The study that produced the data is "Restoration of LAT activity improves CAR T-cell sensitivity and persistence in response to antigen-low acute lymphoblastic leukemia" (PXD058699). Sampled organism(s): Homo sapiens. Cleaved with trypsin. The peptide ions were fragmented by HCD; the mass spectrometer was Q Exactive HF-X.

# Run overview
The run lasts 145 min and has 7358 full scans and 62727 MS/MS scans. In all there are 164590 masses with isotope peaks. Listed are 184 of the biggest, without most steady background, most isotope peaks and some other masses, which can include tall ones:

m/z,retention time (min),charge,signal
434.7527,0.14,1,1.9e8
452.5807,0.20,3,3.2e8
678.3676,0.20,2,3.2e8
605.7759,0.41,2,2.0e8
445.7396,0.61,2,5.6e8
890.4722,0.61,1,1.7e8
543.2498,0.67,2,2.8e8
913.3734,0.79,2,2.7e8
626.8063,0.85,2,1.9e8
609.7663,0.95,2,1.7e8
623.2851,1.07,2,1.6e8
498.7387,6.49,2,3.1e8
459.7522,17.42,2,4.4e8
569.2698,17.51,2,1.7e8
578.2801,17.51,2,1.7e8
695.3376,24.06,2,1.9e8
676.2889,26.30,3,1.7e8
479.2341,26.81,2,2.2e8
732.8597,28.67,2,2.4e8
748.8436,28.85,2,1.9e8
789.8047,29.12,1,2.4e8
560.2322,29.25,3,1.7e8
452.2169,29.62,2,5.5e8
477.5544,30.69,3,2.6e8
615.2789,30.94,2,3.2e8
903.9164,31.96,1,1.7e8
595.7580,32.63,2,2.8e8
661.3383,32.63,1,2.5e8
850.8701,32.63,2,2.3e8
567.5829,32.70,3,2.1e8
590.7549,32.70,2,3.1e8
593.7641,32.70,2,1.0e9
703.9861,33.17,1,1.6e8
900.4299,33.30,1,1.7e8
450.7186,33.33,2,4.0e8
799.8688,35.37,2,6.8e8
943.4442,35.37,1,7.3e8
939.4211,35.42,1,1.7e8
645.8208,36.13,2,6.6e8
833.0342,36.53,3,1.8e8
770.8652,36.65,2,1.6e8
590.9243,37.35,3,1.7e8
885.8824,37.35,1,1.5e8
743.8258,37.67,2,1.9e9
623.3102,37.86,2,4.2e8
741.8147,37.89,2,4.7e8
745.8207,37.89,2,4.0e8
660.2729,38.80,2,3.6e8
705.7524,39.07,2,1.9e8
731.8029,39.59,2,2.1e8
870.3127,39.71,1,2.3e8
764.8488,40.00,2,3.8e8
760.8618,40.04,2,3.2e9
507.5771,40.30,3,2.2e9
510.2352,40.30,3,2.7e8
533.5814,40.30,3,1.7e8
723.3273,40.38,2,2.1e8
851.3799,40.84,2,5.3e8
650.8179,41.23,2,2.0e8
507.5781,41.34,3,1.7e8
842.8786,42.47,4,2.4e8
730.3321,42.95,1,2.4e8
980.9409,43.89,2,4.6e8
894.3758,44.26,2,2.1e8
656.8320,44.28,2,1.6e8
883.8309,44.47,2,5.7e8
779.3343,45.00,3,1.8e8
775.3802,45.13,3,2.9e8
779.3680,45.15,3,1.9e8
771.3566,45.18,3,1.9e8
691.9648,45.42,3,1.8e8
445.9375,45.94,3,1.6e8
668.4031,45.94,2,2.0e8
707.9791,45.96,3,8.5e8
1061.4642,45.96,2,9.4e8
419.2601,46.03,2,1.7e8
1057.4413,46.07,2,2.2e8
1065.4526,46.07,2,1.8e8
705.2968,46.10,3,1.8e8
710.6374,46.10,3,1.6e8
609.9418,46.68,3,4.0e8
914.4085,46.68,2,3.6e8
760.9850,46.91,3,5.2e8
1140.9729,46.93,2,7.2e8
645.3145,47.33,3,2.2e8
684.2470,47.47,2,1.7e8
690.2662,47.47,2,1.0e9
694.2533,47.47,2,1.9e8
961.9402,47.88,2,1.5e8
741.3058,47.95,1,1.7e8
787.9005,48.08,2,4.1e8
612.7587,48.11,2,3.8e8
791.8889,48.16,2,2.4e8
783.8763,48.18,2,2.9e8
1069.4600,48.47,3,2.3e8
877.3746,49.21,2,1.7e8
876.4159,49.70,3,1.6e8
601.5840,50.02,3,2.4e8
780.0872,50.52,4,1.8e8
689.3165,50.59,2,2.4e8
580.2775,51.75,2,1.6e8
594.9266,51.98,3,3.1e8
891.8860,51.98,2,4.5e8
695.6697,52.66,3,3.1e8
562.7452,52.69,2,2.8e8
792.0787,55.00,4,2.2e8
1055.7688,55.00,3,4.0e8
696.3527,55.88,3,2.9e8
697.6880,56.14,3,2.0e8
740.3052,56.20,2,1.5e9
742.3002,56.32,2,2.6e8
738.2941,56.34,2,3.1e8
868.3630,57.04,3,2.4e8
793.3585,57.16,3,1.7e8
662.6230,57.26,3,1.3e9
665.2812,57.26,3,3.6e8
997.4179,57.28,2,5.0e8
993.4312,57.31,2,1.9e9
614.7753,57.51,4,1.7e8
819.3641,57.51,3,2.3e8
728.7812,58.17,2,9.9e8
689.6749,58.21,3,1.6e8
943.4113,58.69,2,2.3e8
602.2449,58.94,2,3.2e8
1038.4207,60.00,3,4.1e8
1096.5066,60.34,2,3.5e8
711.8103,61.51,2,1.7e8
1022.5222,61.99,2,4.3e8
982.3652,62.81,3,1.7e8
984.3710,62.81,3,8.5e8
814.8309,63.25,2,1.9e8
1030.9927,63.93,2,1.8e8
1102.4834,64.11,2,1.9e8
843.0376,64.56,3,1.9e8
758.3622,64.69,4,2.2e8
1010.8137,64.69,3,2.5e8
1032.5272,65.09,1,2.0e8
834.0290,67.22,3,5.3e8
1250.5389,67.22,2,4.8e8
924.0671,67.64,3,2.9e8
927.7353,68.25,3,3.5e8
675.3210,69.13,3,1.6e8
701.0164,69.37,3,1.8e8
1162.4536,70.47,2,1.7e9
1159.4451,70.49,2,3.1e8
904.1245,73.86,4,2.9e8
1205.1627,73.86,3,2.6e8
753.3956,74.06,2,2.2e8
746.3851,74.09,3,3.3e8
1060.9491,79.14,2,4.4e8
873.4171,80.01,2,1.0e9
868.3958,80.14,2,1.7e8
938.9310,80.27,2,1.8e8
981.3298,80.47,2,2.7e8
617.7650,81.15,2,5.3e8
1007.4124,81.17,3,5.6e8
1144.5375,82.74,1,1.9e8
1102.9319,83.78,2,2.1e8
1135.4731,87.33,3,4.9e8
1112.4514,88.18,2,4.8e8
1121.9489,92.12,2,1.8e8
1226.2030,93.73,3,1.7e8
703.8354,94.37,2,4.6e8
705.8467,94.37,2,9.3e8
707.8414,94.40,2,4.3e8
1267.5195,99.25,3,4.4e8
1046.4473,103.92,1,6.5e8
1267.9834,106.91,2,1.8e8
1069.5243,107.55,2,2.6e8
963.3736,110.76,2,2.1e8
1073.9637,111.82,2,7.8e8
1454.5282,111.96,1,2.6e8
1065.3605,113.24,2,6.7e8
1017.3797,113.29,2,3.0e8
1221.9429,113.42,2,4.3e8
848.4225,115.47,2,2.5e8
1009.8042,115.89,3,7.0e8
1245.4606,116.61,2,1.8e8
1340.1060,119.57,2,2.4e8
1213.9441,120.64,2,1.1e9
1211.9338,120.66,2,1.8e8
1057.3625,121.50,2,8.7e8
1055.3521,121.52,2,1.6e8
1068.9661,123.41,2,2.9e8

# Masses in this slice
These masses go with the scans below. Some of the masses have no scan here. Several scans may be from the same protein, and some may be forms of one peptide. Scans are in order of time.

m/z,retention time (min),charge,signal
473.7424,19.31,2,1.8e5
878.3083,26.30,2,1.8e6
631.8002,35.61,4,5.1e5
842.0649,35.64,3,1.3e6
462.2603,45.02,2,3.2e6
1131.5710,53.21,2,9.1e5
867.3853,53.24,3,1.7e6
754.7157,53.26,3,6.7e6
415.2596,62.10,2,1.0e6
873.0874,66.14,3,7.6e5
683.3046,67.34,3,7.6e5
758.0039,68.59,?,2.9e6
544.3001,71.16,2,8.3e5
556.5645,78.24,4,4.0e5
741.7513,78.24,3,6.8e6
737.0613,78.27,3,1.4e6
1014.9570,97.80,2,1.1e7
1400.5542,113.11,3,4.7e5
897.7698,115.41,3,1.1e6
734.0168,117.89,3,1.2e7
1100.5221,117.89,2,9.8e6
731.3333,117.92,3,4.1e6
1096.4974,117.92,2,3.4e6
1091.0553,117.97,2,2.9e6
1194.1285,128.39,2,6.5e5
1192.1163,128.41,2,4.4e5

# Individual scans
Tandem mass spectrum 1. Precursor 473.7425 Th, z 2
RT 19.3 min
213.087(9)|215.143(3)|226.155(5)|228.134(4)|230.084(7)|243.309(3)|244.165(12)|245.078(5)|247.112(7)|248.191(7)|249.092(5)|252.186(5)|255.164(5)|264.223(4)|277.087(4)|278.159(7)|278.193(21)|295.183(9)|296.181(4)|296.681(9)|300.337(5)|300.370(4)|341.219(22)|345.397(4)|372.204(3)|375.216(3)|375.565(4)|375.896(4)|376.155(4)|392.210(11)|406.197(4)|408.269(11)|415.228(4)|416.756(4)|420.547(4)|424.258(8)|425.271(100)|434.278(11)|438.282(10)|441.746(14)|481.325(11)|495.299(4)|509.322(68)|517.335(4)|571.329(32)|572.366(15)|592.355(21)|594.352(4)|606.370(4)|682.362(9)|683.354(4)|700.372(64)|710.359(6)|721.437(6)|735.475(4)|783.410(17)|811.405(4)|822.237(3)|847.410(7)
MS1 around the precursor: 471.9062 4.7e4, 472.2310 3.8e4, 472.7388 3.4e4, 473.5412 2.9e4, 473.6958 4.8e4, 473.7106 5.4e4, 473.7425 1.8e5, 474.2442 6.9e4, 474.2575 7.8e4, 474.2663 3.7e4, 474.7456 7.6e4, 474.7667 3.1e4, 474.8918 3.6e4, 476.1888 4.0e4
Likeliest peptide: VM(ox)EYINR(+6)
Conf.: 0.99
Source protein: Clathrin heavy chain 1 (CLTC, Q00610)
Interpreted peaks:
  295.183 y2
  408.269 y3
  571.329 y4
  700.372 y5
  847.410 y6
  247.112 b2
  376.155 b3
  278.159 y2-17
  682.362 y5-18
  683.354 y5-17
  783.410 y6-64
  441.746 precursor-64(2+)
  406.197 internal EYI

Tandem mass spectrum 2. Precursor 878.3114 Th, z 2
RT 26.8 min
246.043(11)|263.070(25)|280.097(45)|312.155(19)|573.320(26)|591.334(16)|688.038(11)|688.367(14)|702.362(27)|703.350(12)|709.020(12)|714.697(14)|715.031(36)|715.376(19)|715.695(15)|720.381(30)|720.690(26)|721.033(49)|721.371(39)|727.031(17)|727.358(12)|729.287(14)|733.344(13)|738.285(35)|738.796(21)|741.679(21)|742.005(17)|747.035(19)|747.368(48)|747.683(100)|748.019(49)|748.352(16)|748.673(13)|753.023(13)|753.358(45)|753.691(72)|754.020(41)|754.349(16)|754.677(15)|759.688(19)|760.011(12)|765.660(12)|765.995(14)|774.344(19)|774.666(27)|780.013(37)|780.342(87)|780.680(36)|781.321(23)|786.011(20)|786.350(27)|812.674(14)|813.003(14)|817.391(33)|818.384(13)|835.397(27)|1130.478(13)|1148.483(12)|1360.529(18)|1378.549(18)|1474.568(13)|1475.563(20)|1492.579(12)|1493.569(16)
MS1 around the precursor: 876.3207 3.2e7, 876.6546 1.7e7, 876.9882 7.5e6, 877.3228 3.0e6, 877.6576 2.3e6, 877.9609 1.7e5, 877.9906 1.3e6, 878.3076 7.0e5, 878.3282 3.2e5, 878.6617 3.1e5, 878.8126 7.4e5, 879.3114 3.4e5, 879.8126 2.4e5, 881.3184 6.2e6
Likeliest peptide: ESLK(+4)EEDES(ph)DDDNM(ox)
Conf.: 0.90
Source protein: Proteasome subunit alpha type-3 (PSMA3, P25788)
Interpreted peaks:
  280.097 y2
  591.334 b5
  720.381 b6
  835.397 b7
  263.070 y2-17
  312.155 b3-18
  573.320 b5-18
  702.362 b6-18
  703.350 b6-17
  817.391 b7-18
  818.384 b7-17
  1148.483 b10-98
  1378.549 b12-98
  1492.579 b13-98

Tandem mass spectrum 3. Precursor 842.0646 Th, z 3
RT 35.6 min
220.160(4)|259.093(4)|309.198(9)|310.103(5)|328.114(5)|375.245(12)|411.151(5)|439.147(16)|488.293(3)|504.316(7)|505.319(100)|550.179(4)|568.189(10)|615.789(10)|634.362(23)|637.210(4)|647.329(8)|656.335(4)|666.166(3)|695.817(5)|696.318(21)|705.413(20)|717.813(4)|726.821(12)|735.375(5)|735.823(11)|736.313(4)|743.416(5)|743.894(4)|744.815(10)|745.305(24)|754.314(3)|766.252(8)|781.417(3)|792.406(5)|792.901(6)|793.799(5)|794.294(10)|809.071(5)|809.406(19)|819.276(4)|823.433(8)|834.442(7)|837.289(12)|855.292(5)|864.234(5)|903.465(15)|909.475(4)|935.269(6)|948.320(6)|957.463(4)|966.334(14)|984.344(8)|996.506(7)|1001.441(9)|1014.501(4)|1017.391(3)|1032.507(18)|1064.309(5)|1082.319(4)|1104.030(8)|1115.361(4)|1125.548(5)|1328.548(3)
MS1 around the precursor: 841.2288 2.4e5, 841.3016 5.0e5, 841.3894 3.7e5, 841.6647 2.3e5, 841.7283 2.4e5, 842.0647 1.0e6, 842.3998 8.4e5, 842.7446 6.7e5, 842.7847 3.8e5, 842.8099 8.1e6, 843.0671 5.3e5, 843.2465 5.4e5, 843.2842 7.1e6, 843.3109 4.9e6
Likeliest peptide: SK(+4)GPS(ph)AGEQEPDK(+4)ESGASVDEVAR(+6)
Conf.: 0.85
Not ruled out: S(ph)K(+4)GPSAGEQEPDK(+4)ESGASVDEVAR(+6) (0.05)
Same sequence; the site is what is uncertain.
Source protein: Isoform 2 of Methionine aminopeptidase 2 (METAP2, P50579-2)
Interpreted peaks, assuming the first:
  781.417 y7
  909.475 y9
  996.506 y10
  1125.548 y11
  735.375 y14(2+)
  220.160 b2
  834.442 y8-18
  1104.030 y22-98(2+)
  957.463 b10-98
  809.406 precursor-98(3+)

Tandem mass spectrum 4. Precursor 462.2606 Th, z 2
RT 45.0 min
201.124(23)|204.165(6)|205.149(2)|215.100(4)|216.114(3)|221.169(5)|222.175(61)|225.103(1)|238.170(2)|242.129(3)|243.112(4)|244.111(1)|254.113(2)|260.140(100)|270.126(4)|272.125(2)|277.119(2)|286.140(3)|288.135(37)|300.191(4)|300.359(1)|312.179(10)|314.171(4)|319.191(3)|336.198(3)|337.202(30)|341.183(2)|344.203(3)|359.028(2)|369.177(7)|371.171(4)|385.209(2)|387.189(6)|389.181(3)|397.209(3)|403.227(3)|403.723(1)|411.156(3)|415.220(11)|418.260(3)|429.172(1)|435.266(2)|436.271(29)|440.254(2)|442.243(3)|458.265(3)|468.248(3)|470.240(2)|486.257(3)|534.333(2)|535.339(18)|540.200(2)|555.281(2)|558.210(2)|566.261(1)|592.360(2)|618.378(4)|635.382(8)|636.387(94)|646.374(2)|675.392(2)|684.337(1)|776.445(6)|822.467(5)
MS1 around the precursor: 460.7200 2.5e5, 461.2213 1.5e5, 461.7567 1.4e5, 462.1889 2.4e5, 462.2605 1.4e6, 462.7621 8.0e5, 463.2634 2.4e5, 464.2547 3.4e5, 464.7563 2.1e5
Likeliest peptide: TWTVVDAK(+4)
Conf.: 0.99
Source protein: X-ray repair cross-complementing protein 5 (XRCC5, P13010)
Interpreted peaks:
  222.175 y2
  337.202 y3
  436.271 y4
  535.339 y5
  636.387 y6
  822.467 y7
  288.135 b2
  389.181 b3
  204.165 y2-18
  205.149 y2-17
  319.191 y3-18
  418.260 y4-18
  618.378 y6-18
  403.227 y7-17(2+)
  270.126 b2-18
  371.171 b3-18
  470.240 b4-18
  684.337 b6-18
  260.140 a2
  201.124 internal TV
  286.140 internal VDA
  300.191 internal TVV
  314.171 internal VVD
  385.209 internal VVDA
  415.220 internal TVVD

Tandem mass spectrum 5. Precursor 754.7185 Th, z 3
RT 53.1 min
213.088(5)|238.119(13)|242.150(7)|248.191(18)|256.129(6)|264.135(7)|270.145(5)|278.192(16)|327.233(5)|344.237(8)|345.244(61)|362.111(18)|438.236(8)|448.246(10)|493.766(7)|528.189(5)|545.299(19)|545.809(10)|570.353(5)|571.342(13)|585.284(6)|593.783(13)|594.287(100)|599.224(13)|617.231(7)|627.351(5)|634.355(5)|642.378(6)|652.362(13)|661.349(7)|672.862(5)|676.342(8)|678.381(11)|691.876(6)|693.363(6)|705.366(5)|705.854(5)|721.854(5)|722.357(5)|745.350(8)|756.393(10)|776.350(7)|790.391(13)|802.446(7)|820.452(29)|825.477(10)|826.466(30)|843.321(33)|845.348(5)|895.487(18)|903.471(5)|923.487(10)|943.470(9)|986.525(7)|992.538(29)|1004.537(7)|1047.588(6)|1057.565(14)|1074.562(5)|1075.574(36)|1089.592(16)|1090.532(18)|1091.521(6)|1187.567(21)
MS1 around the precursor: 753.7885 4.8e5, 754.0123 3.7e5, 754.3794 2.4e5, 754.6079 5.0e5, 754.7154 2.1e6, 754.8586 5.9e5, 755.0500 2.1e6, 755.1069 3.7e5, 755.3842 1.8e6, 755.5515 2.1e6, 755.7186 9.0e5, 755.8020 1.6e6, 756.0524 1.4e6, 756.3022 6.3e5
Likeliest peptide: YSK(+4)PTAPAPSAPPS(ph)PSAPEPPK(+4)
Conf.: 0.95
Source protein: Protein AF-17 (MLLT6, P55198)
Interpreted peaks:
  248.191 y2
  345.244 y3
  571.342 y5
  642.378 y6
  826.466 y8
  1187.567 y11
  594.287 y11(2+)
  721.854 y14(2+)
  652.362 b6
  820.452 b8
  1004.537 b10
  1075.574 b11
  327.233 y3-18
  895.487 y9-98
  448.246 y9-98(2+)
  992.538 y10-98
  1089.592 y11-98
  545.299 y11-98(2+)
  585.284 y11-18(2+)
  672.862 y14-98(2+)
  634.355 b6-18
  802.446 b8-18
  986.525 b10-18
  493.766 b10-18(2+)
  1057.565 b11-18
  238.119 internal APS-18
  256.129 internal APS
  270.145 internal PTA
  362.111 internal PPS(ph)
  438.236 internal PTAPA
  617.231 internal PSAPPS(ph)
  722.357 y14(2+) 13C

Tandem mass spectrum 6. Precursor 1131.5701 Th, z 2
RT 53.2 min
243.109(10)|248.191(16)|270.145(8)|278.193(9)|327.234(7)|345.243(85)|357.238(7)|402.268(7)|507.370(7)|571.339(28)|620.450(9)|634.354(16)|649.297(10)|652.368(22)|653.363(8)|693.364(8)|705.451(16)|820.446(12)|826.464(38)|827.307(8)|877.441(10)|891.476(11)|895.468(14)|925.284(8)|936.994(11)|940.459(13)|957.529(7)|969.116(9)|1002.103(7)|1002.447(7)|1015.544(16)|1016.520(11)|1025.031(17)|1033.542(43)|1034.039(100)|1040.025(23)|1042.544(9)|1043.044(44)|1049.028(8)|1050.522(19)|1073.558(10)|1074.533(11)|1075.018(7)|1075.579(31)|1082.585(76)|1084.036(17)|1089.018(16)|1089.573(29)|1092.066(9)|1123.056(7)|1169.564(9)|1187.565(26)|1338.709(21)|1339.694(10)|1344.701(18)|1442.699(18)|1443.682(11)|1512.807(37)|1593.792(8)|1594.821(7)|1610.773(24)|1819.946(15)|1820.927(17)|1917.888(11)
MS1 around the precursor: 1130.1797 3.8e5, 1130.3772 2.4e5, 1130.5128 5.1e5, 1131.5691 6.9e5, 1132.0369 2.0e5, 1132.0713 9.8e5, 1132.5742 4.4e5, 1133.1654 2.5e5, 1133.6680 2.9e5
Same neutral mass as scan 5, at another charge and at about the same time. The peaks in common include that scan's b6, b8, b11, y2, y3, y5, y8 and y11.
Likeliest peptide: YSK(+4)PTAPAPSAPPS(ph)PSAPEPPK(+4)
Conf.: 0.90
Source protein: Protein AF-17 (MLLT6, P55198)
Interpreted peaks:
  248.191 y2
  345.243 y3
  571.339 y5
  826.464 y8
  1187.565 y11
  1442.699 y14
  1610.773 y16
  940.459 y19(2+)
  652.368 b6
  820.446 b8
  1075.579 b11
  1917.888 b19
  327.234 y3-18
  895.468 y9-98
  1089.573 y11-98
  1169.564 y11-18
  1344.701 y14-98
  1512.807 y16-98
  891.476 y19-98(2+)
  957.529 y20-98(2+)
  634.354 b6-18
  1338.709 b14-98
  1819.946 b19-98
  1082.585 precursor-98(2+)
  1123.056 precursor-17(2+)
  270.145 internal PTA

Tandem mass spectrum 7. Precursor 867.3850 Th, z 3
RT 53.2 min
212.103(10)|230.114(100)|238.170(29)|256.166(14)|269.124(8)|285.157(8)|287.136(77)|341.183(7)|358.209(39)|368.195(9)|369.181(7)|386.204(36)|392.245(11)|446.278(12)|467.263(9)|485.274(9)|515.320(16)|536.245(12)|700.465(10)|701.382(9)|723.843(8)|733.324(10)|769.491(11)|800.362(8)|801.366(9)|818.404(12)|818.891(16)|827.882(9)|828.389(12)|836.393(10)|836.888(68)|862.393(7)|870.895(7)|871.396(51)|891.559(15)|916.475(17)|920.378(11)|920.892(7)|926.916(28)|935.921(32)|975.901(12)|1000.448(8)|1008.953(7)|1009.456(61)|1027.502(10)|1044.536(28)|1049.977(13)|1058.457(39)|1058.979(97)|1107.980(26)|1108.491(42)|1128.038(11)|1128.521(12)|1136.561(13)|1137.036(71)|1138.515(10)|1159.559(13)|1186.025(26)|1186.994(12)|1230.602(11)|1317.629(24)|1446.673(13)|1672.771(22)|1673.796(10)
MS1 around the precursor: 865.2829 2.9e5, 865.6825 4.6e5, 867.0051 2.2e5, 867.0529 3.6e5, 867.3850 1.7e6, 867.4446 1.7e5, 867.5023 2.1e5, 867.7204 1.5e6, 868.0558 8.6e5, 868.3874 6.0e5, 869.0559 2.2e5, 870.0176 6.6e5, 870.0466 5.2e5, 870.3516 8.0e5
Likeliest peptide: TQGVVFES(ph)PEESADQSQADR(+6)DSK(+4)
Conf.: 0.99
Source protein: 5' exonuclease Apollo (DCLRE1B, Q9H816)
Interpreted peaks:
  238.170 y2
  515.320 y4
  701.382 y6
  916.475 y8
  1044.536 y9
  1159.559 y10
  1230.602 y11
  1317.629 y12
  1446.673 y13
  723.843 y13(2+)
  1672.771 y15
  836.888 y15(2+)
  1107.980 y19(2+)
  1186.025 y21(2+)
  230.114 b2
  287.136 b3
  386.204 b4
  485.274 b5
  1027.502 y9-17
  827.882 y15-18(2+)
  871.396 y16-98(2+)
  935.921 y17-98(2+)
  975.901 y17-18(2+)
  1009.456 y18-98(2+)
  1137.036 y21-98(2+)
  212.103 b2-18
  269.124 b3-18
  368.195 b4-18
  369.181 b4-17
  467.263 b5-18
  358.209 a4
  256.166 internal GVV
  285.157 internal QGV
  828.389 y15-18(2+) 13C

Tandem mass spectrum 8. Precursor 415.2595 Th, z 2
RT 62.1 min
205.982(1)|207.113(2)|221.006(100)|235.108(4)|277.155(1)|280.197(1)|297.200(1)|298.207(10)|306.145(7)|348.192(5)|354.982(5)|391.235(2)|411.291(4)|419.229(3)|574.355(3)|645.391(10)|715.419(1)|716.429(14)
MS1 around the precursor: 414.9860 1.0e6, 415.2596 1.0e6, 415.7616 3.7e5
Likeliest peptide: IAAYLFK(+4)
Conf.: 0.99
Source protein: Clathrin heavy chain 1 (CLTC, Q00610)
Interpreted peaks:
  298.207 y2
  411.291 y3
  574.355 y4
  645.391 y5
  716.429 y6
  419.229 b4
  280.197 y2-18
  391.235 a4
  306.145 internal AAY
  348.192 internal AYL

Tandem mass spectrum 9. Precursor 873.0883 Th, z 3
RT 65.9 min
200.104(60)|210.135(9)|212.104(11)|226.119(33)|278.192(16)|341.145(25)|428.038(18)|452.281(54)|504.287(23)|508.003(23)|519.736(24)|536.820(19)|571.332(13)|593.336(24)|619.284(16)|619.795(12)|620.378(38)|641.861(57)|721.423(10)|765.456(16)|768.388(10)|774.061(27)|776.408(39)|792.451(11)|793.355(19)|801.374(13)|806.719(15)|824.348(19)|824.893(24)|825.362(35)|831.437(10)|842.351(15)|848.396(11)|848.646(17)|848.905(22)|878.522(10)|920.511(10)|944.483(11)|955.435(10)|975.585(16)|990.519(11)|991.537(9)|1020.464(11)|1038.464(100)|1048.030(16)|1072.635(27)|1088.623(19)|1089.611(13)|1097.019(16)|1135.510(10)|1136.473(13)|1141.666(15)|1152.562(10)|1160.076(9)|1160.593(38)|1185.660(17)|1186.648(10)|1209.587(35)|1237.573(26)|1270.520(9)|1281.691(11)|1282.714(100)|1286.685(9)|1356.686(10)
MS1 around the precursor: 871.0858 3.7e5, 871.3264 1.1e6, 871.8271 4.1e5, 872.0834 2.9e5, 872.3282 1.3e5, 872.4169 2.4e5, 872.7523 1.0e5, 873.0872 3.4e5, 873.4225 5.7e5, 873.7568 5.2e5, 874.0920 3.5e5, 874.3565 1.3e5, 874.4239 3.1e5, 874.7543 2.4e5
Likeliest peptide: AQPQDS(ph)ATFAHTPPPAQATPAPGFK(+4)
Conf.: 0.55
Not ruled out: AQPQDSAT(ph)FAHTPPPAQATPAPGFK(+4) (0.35); AQPQDSATFAHT(ph)PPPAQATPAPGFK(+4) (0.10)
Same sequence; the site is what is uncertain.
Source protein: Histone-lysine N-methyltransferase SETD1B (SETD1B, Q9UPS6)
Interpreted peaks, assuming the first:
  452.281 y4
  620.378 y6
  721.423 y7
  792.451 y8
  920.511 y9
  991.537 y10
  1088.623 y11
  1185.660 y12
  593.336 y12(2+)
  1282.714 y13
  641.861 y13(2+)
  1097.019 y21(2+)
  1209.587 y23(2+)
  806.719 y23(3+)
  200.104 b2
  990.519 y20-98(2+)
  1048.030 y21-98(2+)
  1160.593 y23-98(2+)
  1237.573 b12-98
  619.284 b12-98(2+)
  226.119 internal QP
  341.145 internal PQD

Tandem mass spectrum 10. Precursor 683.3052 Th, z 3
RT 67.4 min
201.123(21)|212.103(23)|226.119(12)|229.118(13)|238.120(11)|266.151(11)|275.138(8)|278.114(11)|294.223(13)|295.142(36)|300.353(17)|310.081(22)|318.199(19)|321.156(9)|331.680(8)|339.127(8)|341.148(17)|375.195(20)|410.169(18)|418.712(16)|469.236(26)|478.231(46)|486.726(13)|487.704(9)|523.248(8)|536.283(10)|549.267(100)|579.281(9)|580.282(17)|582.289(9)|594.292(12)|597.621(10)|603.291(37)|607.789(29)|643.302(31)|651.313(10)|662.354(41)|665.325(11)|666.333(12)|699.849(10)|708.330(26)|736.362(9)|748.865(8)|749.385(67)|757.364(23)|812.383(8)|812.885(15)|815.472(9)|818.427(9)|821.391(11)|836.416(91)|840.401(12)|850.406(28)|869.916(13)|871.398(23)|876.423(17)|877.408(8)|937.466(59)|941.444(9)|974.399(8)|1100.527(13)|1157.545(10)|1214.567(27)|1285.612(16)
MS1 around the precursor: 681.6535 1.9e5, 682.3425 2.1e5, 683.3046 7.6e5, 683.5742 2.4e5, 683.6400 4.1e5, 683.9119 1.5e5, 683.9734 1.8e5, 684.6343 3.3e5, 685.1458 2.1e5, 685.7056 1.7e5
Likeliest peptide: AAS(ph)PQDLAGGYTSSLAC(cam)HR(+6)
Conf.: 0.99
Source protein: CDK-activating kinase assembly factor MAT1 (MNAT1, P51948)
Interpreted peaks:
  318.199 y2
  478.231 y3
  549.267 y4
  275.138 y4(2+)
  662.354 y5
  331.680 y5(2+)
  749.385 y6
  375.195 y6(2+)
  836.416 y7
  418.712 y7(2+)
  937.466 y8
  469.236 y8(2+)
  1100.527 y9
  1157.545 y10
  579.281 y10(2+)
  1214.567 y11
  607.789 y11(2+)
  1285.612 y12
  643.302 y12(2+)
  699.849 y13(2+)
  757.364 y14(2+)
  821.391 y15(2+)
  869.916 y16(2+)
  580.282 y16(3+)
  310.081 b3
  812.383 y15-18(2+)
  812.885 y15-17(2+)
  212.103 b3-98
  665.325 b7-98
  736.362 b8-98
  850.406 b10-98
  201.123 internal SL
  226.119 internal PQ
  229.118 internal DL
  278.114 internal GGY
  341.148 internal PQD
  582.289 internal PQDLAG

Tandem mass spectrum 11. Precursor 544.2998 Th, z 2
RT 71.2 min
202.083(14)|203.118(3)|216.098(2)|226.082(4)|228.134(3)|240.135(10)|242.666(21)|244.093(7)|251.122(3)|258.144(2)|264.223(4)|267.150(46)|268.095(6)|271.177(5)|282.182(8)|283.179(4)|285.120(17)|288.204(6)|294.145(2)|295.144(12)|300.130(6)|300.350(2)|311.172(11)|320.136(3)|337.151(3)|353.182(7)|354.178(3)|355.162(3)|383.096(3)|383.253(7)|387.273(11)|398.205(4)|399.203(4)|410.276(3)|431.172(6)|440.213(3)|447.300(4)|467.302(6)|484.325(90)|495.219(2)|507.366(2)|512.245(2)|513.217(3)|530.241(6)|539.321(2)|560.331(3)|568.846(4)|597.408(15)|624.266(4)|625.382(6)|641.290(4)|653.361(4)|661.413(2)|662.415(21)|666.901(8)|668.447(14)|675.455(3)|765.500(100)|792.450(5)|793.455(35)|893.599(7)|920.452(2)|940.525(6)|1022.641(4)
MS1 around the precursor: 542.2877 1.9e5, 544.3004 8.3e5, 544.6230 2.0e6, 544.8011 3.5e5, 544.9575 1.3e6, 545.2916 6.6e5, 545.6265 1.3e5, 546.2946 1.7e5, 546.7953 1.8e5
Likeliest peptide: FFMGNQVLK(+4)
Conf.: 0.98
Source protein: X-ray repair cross-complementing protein 5 (XRCC5, P13010)
Interpreted peaks:
  264.223 y2
  662.415 y6
  793.455 y7
  940.525 y8
  295.144 b2
  267.150 a2
  300.130 internal GNQ
  399.203 internal GNQV
  431.172 internal MGNQ

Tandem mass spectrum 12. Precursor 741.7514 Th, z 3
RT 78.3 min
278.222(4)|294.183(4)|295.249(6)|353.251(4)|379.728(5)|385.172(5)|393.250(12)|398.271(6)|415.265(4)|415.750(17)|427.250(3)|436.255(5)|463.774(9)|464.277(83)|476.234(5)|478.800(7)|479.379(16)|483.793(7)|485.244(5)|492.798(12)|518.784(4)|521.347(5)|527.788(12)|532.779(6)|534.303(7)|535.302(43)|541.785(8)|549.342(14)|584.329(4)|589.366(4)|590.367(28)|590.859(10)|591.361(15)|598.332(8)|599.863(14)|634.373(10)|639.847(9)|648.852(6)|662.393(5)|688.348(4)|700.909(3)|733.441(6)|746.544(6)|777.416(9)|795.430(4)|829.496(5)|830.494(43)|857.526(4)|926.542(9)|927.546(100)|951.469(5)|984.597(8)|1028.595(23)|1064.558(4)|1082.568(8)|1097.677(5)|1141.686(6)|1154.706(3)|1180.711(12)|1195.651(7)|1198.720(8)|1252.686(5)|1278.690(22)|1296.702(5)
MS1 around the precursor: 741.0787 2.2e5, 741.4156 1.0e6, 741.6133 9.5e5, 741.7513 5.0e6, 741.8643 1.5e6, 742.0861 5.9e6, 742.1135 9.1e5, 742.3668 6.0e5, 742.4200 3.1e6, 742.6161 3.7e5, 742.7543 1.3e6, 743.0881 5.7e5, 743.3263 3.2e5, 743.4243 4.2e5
Likeliest peptide: K(+4)R(+6)PES(ph)PPSILTPPVVPTADK(+4)
Conf.: 0.98
Source protein: Protein AF-17 (MLLT6, P55198)
Interpreted peaks:
  535.302 y5
  634.373 y6
  733.441 y7
  830.494 y8
  415.750 y8(2+)
  927.546 y9
  464.277 y9(2+)
  1028.595 y10
  1141.686 y11
  295.249 b2
  521.347 b4
  688.348 b5
  485.244 b8(2+)
  1082.568 b9
  541.785 b9(2+)
  1195.651 b10
  598.332 b10(2+)
  1296.702 b11
  648.852 b11(2+)
  662.393 y13-18(2+)
  278.222 b2-17
  590.367 b5-98
  951.469 b8-18
  436.255 b8-98(2+)
  984.597 b9-98
  1064.558 b9-18
  492.798 b9-98(2+)
  532.779 b9-18(2+)
  1097.677 b10-98
  549.342 b10-98(2+)
  1198.720 b11-98
  1278.690 b11-18
  599.863 b11-98(2+)
  639.847 b11-18(2+)
  294.183 internal PPV
  385.172 internal PTAD
  393.250 internal PPVV

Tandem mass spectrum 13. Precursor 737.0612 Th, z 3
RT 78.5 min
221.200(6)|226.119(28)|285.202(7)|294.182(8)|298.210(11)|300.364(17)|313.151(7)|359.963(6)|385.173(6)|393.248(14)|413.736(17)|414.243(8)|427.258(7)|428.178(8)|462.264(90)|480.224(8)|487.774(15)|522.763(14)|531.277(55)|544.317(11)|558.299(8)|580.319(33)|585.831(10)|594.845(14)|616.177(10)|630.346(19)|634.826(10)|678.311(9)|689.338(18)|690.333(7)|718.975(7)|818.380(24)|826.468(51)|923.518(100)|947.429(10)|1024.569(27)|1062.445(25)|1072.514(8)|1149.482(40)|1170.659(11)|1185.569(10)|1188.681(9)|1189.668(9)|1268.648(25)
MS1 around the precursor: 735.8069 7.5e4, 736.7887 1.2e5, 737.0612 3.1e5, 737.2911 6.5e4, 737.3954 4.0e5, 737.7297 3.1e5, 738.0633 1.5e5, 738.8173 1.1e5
Likeliest peptide: KRPES(ph)PPSILTPPVVPTADK
Conf.: 0.85
Not ruled out: KRPESPPS(ph)ILTPPVVPTADK (0.05)
Same sequence; the site is what is uncertain.
Source protein: Protein AF-17 (MLLT6, P55198)
Interpreted peaks, assuming the first:
  531.277 y5
  630.346 y6
  826.468 y8
  413.736 y8(2+)
  923.518 y9
  462.264 y9(2+)
  1024.569 y10
  285.202 b2
  480.224 b8(2+)
  1072.514 b9
  580.319 b5-98
  487.774 b9-98(2+)
  544.317 b10-98(2+)
  1188.681 b11-98
  1268.648 b11-18
  594.845 b11-98(2+)
  634.826 b11-18(2+)
  294.182 internal PPV
  385.173 internal PTAD
  393.248 internal PPVV

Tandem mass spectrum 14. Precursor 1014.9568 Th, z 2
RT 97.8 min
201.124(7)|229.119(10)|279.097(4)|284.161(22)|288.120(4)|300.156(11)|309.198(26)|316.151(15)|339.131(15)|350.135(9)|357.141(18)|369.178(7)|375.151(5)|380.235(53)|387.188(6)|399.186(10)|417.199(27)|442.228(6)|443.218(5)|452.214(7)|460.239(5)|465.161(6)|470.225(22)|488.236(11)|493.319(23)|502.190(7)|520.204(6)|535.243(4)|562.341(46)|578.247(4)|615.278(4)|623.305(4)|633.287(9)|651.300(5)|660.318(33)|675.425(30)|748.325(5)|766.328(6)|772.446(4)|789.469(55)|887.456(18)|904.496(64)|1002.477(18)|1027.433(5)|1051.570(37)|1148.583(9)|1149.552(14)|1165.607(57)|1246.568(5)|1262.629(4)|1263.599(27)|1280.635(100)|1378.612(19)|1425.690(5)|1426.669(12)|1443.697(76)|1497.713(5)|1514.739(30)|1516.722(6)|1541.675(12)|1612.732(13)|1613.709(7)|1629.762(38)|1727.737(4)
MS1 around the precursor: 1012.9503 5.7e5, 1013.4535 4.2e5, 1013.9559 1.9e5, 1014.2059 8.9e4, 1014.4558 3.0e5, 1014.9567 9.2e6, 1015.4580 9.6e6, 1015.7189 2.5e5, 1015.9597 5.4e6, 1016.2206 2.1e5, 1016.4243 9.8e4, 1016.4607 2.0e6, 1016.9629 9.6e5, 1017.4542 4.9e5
Likeliest peptide: TSIDAYDNFDNIS(ph)LAQR(+6)
Conf.: 0.99
Source protein: Clathrin heavy chain 1 (CLTC, Q00610)
Interpreted peaks:
  309.198 y2
  380.235 y3
  493.319 y4
  660.318 y5
  887.456 y7
  1002.477 y8
  1149.552 y9
  1263.599 y10
  1378.612 y11
  1541.675 y12
  1612.732 y13
  1727.737 y14
  417.199 b4
  488.236 b5
  651.300 b6
  766.328 b7
  1027.433 b9
  562.341 y5-98
  675.425 y6-98
  789.469 y7-98
  904.496 y8-98
  1051.570 y9-98
  1165.607 y10-98
  1246.568 y10-17
  1280.635 y11-98
  1443.697 y12-98
  1514.739 y13-98
  1629.762 y14-98
  284.161 b3-18
  399.186 b4-18
  470.225 b5-18
  633.287 b6-18
  748.325 b7-18
  460.239 a5
  623.305 a6
  201.124 internal SI
  229.119 internal ID
  279.097 internal YD
  300.156 internal IDA
  316.151 internal SID
  350.135 internal DAY
  387.188 internal SIDA
  465.161 internal DAYD

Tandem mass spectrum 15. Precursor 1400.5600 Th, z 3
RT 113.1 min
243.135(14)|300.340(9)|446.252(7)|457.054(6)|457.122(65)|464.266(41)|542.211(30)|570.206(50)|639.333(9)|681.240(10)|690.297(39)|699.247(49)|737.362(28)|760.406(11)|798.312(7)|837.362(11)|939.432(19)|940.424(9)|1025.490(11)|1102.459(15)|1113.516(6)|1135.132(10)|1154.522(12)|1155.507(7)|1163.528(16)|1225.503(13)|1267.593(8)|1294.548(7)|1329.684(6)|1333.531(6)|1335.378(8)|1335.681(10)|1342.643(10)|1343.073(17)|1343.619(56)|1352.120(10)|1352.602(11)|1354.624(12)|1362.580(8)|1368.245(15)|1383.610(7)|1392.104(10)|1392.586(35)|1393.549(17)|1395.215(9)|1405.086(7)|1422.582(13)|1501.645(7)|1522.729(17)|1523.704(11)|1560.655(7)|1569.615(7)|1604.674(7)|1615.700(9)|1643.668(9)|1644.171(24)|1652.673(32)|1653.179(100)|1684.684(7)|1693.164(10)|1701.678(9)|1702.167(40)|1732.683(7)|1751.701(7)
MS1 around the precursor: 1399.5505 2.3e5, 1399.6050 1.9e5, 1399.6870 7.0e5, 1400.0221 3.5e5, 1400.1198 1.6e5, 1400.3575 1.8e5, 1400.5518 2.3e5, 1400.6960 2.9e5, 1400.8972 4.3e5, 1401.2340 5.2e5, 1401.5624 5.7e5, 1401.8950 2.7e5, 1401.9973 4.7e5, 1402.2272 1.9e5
Likeliest peptide: unassigned

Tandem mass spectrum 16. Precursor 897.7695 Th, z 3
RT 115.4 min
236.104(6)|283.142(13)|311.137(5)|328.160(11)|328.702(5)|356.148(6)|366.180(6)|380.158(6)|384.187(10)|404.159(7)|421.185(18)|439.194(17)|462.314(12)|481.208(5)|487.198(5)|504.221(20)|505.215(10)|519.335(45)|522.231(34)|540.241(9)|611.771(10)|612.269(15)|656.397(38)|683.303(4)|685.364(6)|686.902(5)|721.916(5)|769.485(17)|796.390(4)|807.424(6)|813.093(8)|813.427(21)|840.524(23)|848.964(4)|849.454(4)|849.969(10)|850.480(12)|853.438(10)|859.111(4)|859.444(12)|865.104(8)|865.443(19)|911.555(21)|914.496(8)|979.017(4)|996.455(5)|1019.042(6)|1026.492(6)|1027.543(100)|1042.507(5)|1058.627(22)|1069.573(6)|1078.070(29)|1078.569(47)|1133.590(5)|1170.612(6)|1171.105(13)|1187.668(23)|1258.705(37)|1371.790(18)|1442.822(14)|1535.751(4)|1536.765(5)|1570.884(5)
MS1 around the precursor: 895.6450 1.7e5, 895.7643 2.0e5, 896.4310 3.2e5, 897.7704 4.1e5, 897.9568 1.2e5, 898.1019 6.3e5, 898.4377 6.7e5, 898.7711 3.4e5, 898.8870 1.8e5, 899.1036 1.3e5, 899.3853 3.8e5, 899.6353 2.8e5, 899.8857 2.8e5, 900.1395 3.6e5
Likeliest peptide: SS(ph)PGQTPEEGAQALAEFAALHGPALR(+6)
Conf.: 0.85
Not ruled out: S(ph)SPGQTPEEGAQALAEFAALHGPALR(+6) (0.15)
Same sequence; the site is what is uncertain.
Source protein: Tubulin--tyrosine ligase-like protein 12 (TTLL12, Q14166)
Interpreted peaks, assuming the first:
  462.314 y4
  519.335 y5
  656.397 y6
  328.702 y6(2+)
  769.485 y7
  840.524 y8
  911.555 y9
  1058.627 y10
  1187.668 y11
  1258.705 y12
  1371.790 y13
  1442.822 y14
  721.916 y14(2+)
  1570.884 y15
  849.969 y17(2+)
  914.496 y18(2+)
  979.017 y19(2+)
  1027.543 y20(2+)
  1078.070 y21(2+)
  1170.612 y23(2+)
  813.093 y24(3+)
  1133.590 y22-17(2+)
  311.137 b4-98
  439.194 b5-98
  540.241 b6-98
  865.104 precursor-98(3+)
  283.142 internal PGQ
  328.160 internal GAQA
  356.148 internal PEE
  384.187 internal PGQT
  612.269 internal PEEGAQ
  813.427 y24(3+) 13C
  865.443 precursor-98(3+) 13C
  1078.569 y21(2+) 13C
  1171.105 y23(2+) 13C

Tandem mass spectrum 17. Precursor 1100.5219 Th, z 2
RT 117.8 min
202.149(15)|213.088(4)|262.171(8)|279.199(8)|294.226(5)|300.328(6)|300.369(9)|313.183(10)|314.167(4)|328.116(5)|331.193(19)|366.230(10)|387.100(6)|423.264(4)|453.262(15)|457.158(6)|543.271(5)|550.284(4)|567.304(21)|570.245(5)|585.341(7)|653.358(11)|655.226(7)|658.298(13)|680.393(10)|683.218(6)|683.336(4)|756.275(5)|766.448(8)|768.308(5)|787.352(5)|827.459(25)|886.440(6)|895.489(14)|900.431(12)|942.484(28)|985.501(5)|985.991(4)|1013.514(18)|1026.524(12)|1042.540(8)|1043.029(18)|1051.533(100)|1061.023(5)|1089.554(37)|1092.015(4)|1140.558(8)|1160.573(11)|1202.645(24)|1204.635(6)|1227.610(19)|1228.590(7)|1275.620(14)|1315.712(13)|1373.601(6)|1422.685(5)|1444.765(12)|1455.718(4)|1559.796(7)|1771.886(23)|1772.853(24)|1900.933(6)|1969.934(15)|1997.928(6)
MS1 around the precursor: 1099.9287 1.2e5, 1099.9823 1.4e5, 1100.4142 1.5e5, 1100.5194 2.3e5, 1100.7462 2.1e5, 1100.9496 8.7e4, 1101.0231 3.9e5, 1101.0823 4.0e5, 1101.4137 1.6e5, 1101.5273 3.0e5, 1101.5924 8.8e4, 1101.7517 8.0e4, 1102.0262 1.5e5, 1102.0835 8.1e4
Likeliest peptide: K(+4)S(ph)EPDDELLFDFLNSSQK(+4)
Conf.: 0.99
Source protein: Golgin subfamily A member 5 (GOLGA5, Q8TBA6)
Interpreted peaks:
  279.199 y2
  366.230 y3
  453.262 y4
  567.304 y5
  680.393 y6
  827.459 y7
  942.484 y8
  1089.554 y9
  1202.645 y10
  1315.712 y11
  1444.765 y12
  1559.796 y13
  1771.886 y15
  886.440 y15(2+)
  1900.933 y16
  756.275 b6
  1373.601 b11
  262.171 y2-17
  550.284 y5-17
  1969.934 y17-98
  202.149 b2-98
  331.193 b3-98
  543.271 b5-98
  658.298 b6-98
  787.352 b7-98
  900.431 b8-98
  1013.514 b9-98
  1160.573 b10-98
  1275.620 b11-98
  1422.685 b12-98
  1051.533 precursor-98(2+)
  1092.015 precursor-17(2+)
  213.088 internal PD
  328.116 internal PDD
  457.158 internal EPDD
  570.245 internal PDDEL

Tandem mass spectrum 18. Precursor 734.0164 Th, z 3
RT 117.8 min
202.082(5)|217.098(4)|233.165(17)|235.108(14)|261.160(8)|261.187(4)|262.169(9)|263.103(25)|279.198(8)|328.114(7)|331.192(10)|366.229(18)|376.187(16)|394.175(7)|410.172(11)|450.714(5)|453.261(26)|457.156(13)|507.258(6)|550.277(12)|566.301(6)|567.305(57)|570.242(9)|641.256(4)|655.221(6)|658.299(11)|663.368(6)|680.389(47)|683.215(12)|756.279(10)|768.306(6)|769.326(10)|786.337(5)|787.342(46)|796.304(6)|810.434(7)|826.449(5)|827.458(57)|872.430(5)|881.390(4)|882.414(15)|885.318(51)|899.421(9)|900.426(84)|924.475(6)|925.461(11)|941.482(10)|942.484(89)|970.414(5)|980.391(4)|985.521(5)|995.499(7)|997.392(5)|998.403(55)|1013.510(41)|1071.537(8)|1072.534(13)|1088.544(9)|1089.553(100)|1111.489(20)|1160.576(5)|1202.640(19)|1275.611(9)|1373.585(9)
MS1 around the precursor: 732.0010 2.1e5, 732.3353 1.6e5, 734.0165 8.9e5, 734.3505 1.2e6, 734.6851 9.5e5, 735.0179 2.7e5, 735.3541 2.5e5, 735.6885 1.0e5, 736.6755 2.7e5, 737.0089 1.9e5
Same neutral mass as scan 17, at another charge and at about the same time. The peaks in common include scan 17's y3, y4, y5, y6, y7, y8, y9 and y10.
Likeliest peptide: K(+4)S(ph)EPDDELLFDFLNSSQK(+4)
Conf.: 0.99
Source protein: Golgin subfamily A member 5 (GOLGA5, Q8TBA6)
Interpreted peaks:
  279.198 y2
  366.229 y3
  453.261 y4
  567.305 y5
  680.389 y6
  827.458 y7
  942.484 y8
  1089.553 y9
  1202.640 y10
  756.279 b6
  885.318 b7
  998.403 b8
  1111.489 b9
  1373.585 b11
  261.187 y2-18
  262.169 y2-17
  550.277 y5-17
  663.368 y6-17
  810.434 y7-17
  924.475 y8-18
  925.461 y8-17
  1071.537 y9-18
  1072.534 y9-17
  331.192 b3-98
  658.299 b6-98
  787.342 b7-98
  394.175 b7-98(2+)
  900.426 b8-98
  980.391 b8-18
  450.714 b8-98(2+)
  1013.510 b9-98
  507.258 b9-98(2+)
  1160.576 b10-98
  1275.611 b11-98
  970.414 a8
  202.082 internal NS
  233.165 internal LF-28
  235.108 internal FD-28
  261.160 internal LF
  263.103 internal FD
  328.114 internal PDD
  376.187 internal LFD
  410.172 internal FDF
  457.156 internal EPDD
  570.242 internal PDDEL

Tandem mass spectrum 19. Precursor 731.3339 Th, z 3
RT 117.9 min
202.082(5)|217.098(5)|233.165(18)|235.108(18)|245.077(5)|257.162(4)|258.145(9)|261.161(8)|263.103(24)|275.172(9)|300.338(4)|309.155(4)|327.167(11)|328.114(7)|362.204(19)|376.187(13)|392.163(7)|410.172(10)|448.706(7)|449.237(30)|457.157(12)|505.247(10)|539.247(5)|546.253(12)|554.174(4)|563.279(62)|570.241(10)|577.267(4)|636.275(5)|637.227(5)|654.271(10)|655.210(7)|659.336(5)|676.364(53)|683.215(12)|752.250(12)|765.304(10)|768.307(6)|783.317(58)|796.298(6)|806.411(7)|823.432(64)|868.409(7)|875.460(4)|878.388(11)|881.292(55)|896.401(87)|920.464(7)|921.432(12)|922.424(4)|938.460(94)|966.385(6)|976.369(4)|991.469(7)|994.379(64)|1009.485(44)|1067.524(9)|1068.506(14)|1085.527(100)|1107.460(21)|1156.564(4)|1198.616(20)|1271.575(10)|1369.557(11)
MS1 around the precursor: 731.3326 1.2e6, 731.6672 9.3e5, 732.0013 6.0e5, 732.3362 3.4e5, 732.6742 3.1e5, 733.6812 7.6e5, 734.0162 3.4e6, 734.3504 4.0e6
Likeliest peptide: KS(ph)EPDDELLFDFLNSSQK
Conf.: 0.99
Source protein: Golgin subfamily A member 5 (GOLGA5, Q8TBA6)
Interpreted peaks:
  275.172 y2
  362.204 y3
  449.237 y4
  563.279 y5
  676.364 y6
  823.432 y7
  938.460 y8
  1085.527 y9
  1198.616 y10
  637.227 b5
  752.250 b6
  881.292 b7
  994.379 b8
  1107.460 b9
  1369.557 b11
  257.162 y2-18
  258.145 y2-17
  546.253 y5-17
  659.336 y6-17
  806.411 y7-17
  921.432 y8-17
  1067.524 y9-18
  1068.506 y9-17
  327.167 b3-98
  539.247 b5-98
  654.271 b6-98
  783.317 b7-98
  392.163 b7-98(2+)
  896.401 b8-98
  976.369 b8-18
  448.706 b8-98(2+)
  1009.485 b9-98
  505.247 b9-98(2+)
  1156.564 b10-98
  1271.575 b11-98
  966.385 a8
  202.082 internal NS
  233.165 internal LF-28
  235.108 internal FD-28
  245.077 internal DE
  261.161 internal LF
  263.103 internal FD
  328.114 internal PDD
  376.187 internal LFD
  410.172 internal FDF
  457.157 internal EPDD
  570.241 internal PDDEL

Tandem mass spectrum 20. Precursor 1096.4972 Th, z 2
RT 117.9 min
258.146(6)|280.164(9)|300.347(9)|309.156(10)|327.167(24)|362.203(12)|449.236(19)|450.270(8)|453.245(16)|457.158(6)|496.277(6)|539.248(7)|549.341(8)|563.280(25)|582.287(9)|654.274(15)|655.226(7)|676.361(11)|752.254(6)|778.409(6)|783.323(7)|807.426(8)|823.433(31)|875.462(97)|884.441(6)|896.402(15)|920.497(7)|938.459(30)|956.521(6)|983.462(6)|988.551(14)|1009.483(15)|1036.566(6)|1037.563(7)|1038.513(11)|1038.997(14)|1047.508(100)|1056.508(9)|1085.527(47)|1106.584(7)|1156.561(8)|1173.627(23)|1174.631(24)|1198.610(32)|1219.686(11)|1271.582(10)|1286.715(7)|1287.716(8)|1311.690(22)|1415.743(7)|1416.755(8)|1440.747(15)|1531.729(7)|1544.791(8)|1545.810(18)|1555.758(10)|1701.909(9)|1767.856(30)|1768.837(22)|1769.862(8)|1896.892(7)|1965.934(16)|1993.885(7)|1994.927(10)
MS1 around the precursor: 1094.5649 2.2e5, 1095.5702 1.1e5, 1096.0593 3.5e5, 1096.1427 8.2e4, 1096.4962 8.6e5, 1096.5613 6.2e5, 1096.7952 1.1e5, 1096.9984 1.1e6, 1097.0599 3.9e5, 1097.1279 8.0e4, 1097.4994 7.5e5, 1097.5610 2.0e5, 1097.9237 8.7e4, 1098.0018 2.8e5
The same neutral mass as scan 19, at another charge and at about the same time. Shared peaks include that scan's y3, y4, y5, y6, y7, y8, y9 and y10.
Likeliest peptide: KS(ph)EPDDELLFDFLNSSQK
Conf.: 0.99
Source protein: Golgin subfamily A member 5 (GOLGA5, Q8TBA6)
Interpreted peaks:
  362.203 y3
  449.236 y4
  563.280 y5
  676.361 y6
  823.433 y7
  938.459 y8
  1085.527 y9
  1198.610 y10
  1311.690 y11
  1440.747 y12
  1555.758 y13
  1767.856 y15
  884.441 y15(2+)
  1896.892 y16
  752.254 b6
  258.146 y2-17
  1965.934 y17-98
  983.462 y17-98(2+)
  327.167 b3-98
  539.248 b5-98
  654.274 b6-98
  783.323 b7-98
  896.402 b8-98
  1009.483 b9-98
  1156.561 b10-98
  1271.582 b11-98
  1531.729 b13-98
  1047.508 precursor-98(2+)
  457.158 internal EPDD

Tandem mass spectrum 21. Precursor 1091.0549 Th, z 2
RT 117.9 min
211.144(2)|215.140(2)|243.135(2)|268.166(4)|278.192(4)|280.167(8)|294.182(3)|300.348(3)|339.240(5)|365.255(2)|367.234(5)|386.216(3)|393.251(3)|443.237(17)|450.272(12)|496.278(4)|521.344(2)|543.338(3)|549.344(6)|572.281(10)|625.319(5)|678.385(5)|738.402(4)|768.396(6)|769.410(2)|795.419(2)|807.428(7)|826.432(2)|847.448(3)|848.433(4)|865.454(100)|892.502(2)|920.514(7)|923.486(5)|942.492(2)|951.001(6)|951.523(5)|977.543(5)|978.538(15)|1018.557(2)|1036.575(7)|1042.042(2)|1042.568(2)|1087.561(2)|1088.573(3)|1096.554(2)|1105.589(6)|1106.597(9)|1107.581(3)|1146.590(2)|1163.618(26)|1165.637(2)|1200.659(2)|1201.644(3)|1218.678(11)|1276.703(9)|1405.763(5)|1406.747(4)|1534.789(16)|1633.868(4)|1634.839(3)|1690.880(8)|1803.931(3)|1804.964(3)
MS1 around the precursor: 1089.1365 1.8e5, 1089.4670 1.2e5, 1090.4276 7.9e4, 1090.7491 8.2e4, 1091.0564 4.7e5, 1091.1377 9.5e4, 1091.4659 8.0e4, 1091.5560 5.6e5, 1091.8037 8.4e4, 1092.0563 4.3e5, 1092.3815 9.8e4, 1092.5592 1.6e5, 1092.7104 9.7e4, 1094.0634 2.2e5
Likeliest peptide: S(ph)LPLGVEELGQLPPVEGPGGR
Conf.: 0.99
Source protein: Regulator of G-protein signaling 14 (RGS14, O43566)
Interpreted peaks:
  386.216 y4
  443.237 y5
  572.281 y6
  768.396 y8
  865.454 y9
  978.538 y10
  1106.597 y11
  1163.618 y12
  1276.703 y13
  1534.789 y15
  1633.868 y16
  1690.880 y17
  847.448 y9-18
  848.433 y9-17
  1146.590 y12-17
  942.492 y19-17(2+)
  280.167 b3-98
  393.251 b4-98
  450.272 b5-98
  549.344 b6-98
  678.385 b7-98
  807.428 b8-98
  920.514 b9-98
  1105.589 b11-98
  1218.678 b12-98
  211.144 internal LP
  215.140 internal EL-28
  243.135 internal EL
  268.166 internal PLG
  294.182 internal PPV
  367.234 internal PLGV
  496.278 internal PLGVE
  625.319 internal PLGVEE

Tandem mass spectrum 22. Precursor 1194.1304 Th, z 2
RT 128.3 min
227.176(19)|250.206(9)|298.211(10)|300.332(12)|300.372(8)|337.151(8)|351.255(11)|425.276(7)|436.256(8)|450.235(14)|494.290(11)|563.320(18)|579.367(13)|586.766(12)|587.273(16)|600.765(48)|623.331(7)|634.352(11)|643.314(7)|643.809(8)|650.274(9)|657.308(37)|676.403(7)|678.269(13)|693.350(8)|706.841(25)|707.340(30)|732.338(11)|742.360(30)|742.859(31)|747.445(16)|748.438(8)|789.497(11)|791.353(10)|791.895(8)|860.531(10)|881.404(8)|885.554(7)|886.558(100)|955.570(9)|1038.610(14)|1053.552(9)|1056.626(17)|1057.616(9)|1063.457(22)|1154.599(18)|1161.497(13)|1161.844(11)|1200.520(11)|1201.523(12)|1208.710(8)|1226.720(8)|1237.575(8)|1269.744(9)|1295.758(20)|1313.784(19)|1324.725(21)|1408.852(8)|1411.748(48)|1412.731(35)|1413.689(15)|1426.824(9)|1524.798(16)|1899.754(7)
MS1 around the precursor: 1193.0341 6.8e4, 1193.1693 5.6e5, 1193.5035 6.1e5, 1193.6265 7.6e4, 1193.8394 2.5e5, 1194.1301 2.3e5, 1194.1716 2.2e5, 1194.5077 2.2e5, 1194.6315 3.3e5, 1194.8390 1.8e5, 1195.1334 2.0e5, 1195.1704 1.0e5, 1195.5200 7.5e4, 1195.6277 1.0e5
Likeliest peptide: LIASS(ph)PTLISGITS(ph)PPLLDSIK(+4)
Conf.: 0.75
Not ruled out: LIAS(ph)SPTLISGITS(ph)PPLLDSIK(+4) (0.15); LIASSPT(ph)LISGITS(ph)PPLLDSIK(+4) (0.05)
Same sequence; the site is what is uncertain.
Source protein: Zinc finger protein 362 (ZNF362, Q5T0B9)
Interpreted peaks, assuming the first:
  351.255 y3
  579.367 y5
  789.497 y7
  886.558 y8
  1053.552 y9
  1154.599 y10
  634.352 y11(2+)
  1324.725 y12
  1411.748 y13
  1524.798 y14
  227.176 b2
  298.211 b3
  955.570 y9-98
  1056.626 y10-98
  1226.720 y12-98
  1313.784 y13-98
  1426.824 y14-98
  732.338 b7-18
  425.276 internal PTLI

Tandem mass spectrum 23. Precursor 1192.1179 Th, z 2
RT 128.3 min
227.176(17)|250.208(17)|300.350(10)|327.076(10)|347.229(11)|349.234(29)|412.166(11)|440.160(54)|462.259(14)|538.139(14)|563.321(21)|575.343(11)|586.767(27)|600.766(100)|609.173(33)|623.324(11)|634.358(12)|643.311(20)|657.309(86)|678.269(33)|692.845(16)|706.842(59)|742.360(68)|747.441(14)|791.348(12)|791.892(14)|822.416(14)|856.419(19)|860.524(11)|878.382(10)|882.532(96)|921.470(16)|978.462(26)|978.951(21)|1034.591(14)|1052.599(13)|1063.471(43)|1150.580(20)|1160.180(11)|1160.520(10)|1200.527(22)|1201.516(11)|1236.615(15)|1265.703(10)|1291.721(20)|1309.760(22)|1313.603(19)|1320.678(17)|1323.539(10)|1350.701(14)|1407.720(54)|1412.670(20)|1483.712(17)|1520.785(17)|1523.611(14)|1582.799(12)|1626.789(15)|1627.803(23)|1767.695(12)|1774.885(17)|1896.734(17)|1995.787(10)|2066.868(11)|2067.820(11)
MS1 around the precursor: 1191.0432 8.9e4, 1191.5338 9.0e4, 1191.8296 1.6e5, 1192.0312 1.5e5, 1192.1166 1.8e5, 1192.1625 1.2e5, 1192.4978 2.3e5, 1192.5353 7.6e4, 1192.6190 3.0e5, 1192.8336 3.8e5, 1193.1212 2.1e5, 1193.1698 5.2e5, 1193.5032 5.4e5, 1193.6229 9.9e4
Likeliest peptide: LIASS(ph)PTLISGITS(ph)PPLLDSIK
Conf.: 0.55
Not ruled out: LIAS(ph)SPTLISGITS(ph)PPLLDSIK (0.15); LIASS(ph)PTLISGIT(ph)SPPLLDSIK (0.10)
Same sequence; the site is what is uncertain.
Source protein: Zinc finger protein 362 (ZNF362, Q5T0B9)
Interpreted peaks, assuming the first:
  347.229 y3
  462.259 y4
  575.343 y5
  882.532 y8
  1150.580 y10
  1320.678 y12
  1407.720 y13
  227.176 b2
  1052.599 y10-98
  623.324 y11-18(2+)

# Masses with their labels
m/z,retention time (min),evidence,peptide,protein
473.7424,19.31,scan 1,VM(ox)EYINR(+6),CLTC
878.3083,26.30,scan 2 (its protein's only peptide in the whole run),ESLK(+4)EEDES(ph)DDDNM(ox),PSMA3 (rests on one peptide)
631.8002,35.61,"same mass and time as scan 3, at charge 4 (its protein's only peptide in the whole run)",SK(+4)GPS(ph)AGEQEPDK(+4)ESGASVDEVAR(+6) (site uncertain),METAP2 (rests on one peptide)
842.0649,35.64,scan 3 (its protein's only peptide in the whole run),SK(+4)GPS(ph)AGEQEPDK(+4)ESGASVDEVAR(+6) (site uncertain),METAP2 (rests on one peptide)
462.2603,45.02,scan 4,TWTVVDAK(+4),XRCC5
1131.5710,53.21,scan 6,YSK(+4)PTAPAPSAPPS(ph)PSAPEPPK(+4),MLLT6
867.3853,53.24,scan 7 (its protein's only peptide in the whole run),TQGVVFES(ph)PEESADQSQADR(+6)DSK(+4),DCLRE1B (rests on one peptide)
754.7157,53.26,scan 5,YSK(+4)PTAPAPSAPPS(ph)PSAPEPPK(+4),MLLT6
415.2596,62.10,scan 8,IAAYLFK(+4),CLTC
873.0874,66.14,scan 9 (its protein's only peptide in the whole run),AQPQDS(ph)ATFAHTPPPAQATPAPGFK(+4) (site uncertain),SETD1B (rests on one peptide)
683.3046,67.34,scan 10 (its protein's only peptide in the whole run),AAS(ph)PQDLAGGYTSSLAC(cam)HR(+6),MNAT1 (rests on one peptide)
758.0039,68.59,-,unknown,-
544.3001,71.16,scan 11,FFMGNQVLK(+4),XRCC5
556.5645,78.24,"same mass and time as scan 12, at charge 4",K(+4)R(+6)PES(ph)PPSILTPPVVPTADK(+4),MLLT6
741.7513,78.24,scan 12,K(+4)R(+6)PES(ph)PPSILTPPVVPTADK(+4),MLLT6
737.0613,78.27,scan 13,KRPES(ph)PPSILTPPVVPTADK (site uncertain),MLLT6
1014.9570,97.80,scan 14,TSIDAYDNFDNIS(ph)LAQR(+6),CLTC
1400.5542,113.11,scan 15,unknown,-
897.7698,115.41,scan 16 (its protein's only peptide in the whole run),SS(ph)PGQTPEEGAQALAEFAALHGPALR(+6) (site uncertain),TTLL12 (rests on one peptide)
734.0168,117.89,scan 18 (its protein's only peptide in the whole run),K(+4)S(ph)EPDDELLFDFLNSSQK(+4),GOLGA5 (rests on one peptide)
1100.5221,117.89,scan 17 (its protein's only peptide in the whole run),K(+4)S(ph)EPDDELLFDFLNSSQK(+4),GOLGA5 (rests on one peptide)
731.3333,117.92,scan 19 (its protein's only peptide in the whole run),KS(ph)EPDDELLFDFLNSSQK,GOLGA5 (rests on one peptide)
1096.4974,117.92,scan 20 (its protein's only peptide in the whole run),KS(ph)EPDDELLFDFLNSSQK,GOLGA5 (rests on one peptide)
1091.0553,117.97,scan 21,S(ph)LPLGVEELGQLPPVEGPGGR,RGS14
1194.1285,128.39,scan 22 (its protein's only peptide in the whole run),LIASS(ph)PTLISGITS(ph)PPLLDSIK(+4) (site uncertain),ZNF362 (rests on one peptide)
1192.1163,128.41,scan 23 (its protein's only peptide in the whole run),LIASS(ph)PTLISGITS(ph)PPLLDSIK (site uncertain),ZNF362 (rests on one peptide)

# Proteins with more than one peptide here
- Scans 1, 8 and 14: 3 peptides of Clathrin heavy chain 1 (CLTC, Q00610). These scans cover residues 1040-1046, 1482-1498 and 1510-1516 of its 1675 residues.
- Scans 4 and 11: 2 peptides of X-ray repair cross-complementing protein 5 (XRCC5, P13010). These scans cover residues 275-282 and 355-363 of its 732 residues.
- Scans 5, 6, 12 and 13: 2 peptides of Protein AF-17 (MLLT6, P55198). These scans cover residues 254-273 and 369-390 of its 1093 residues.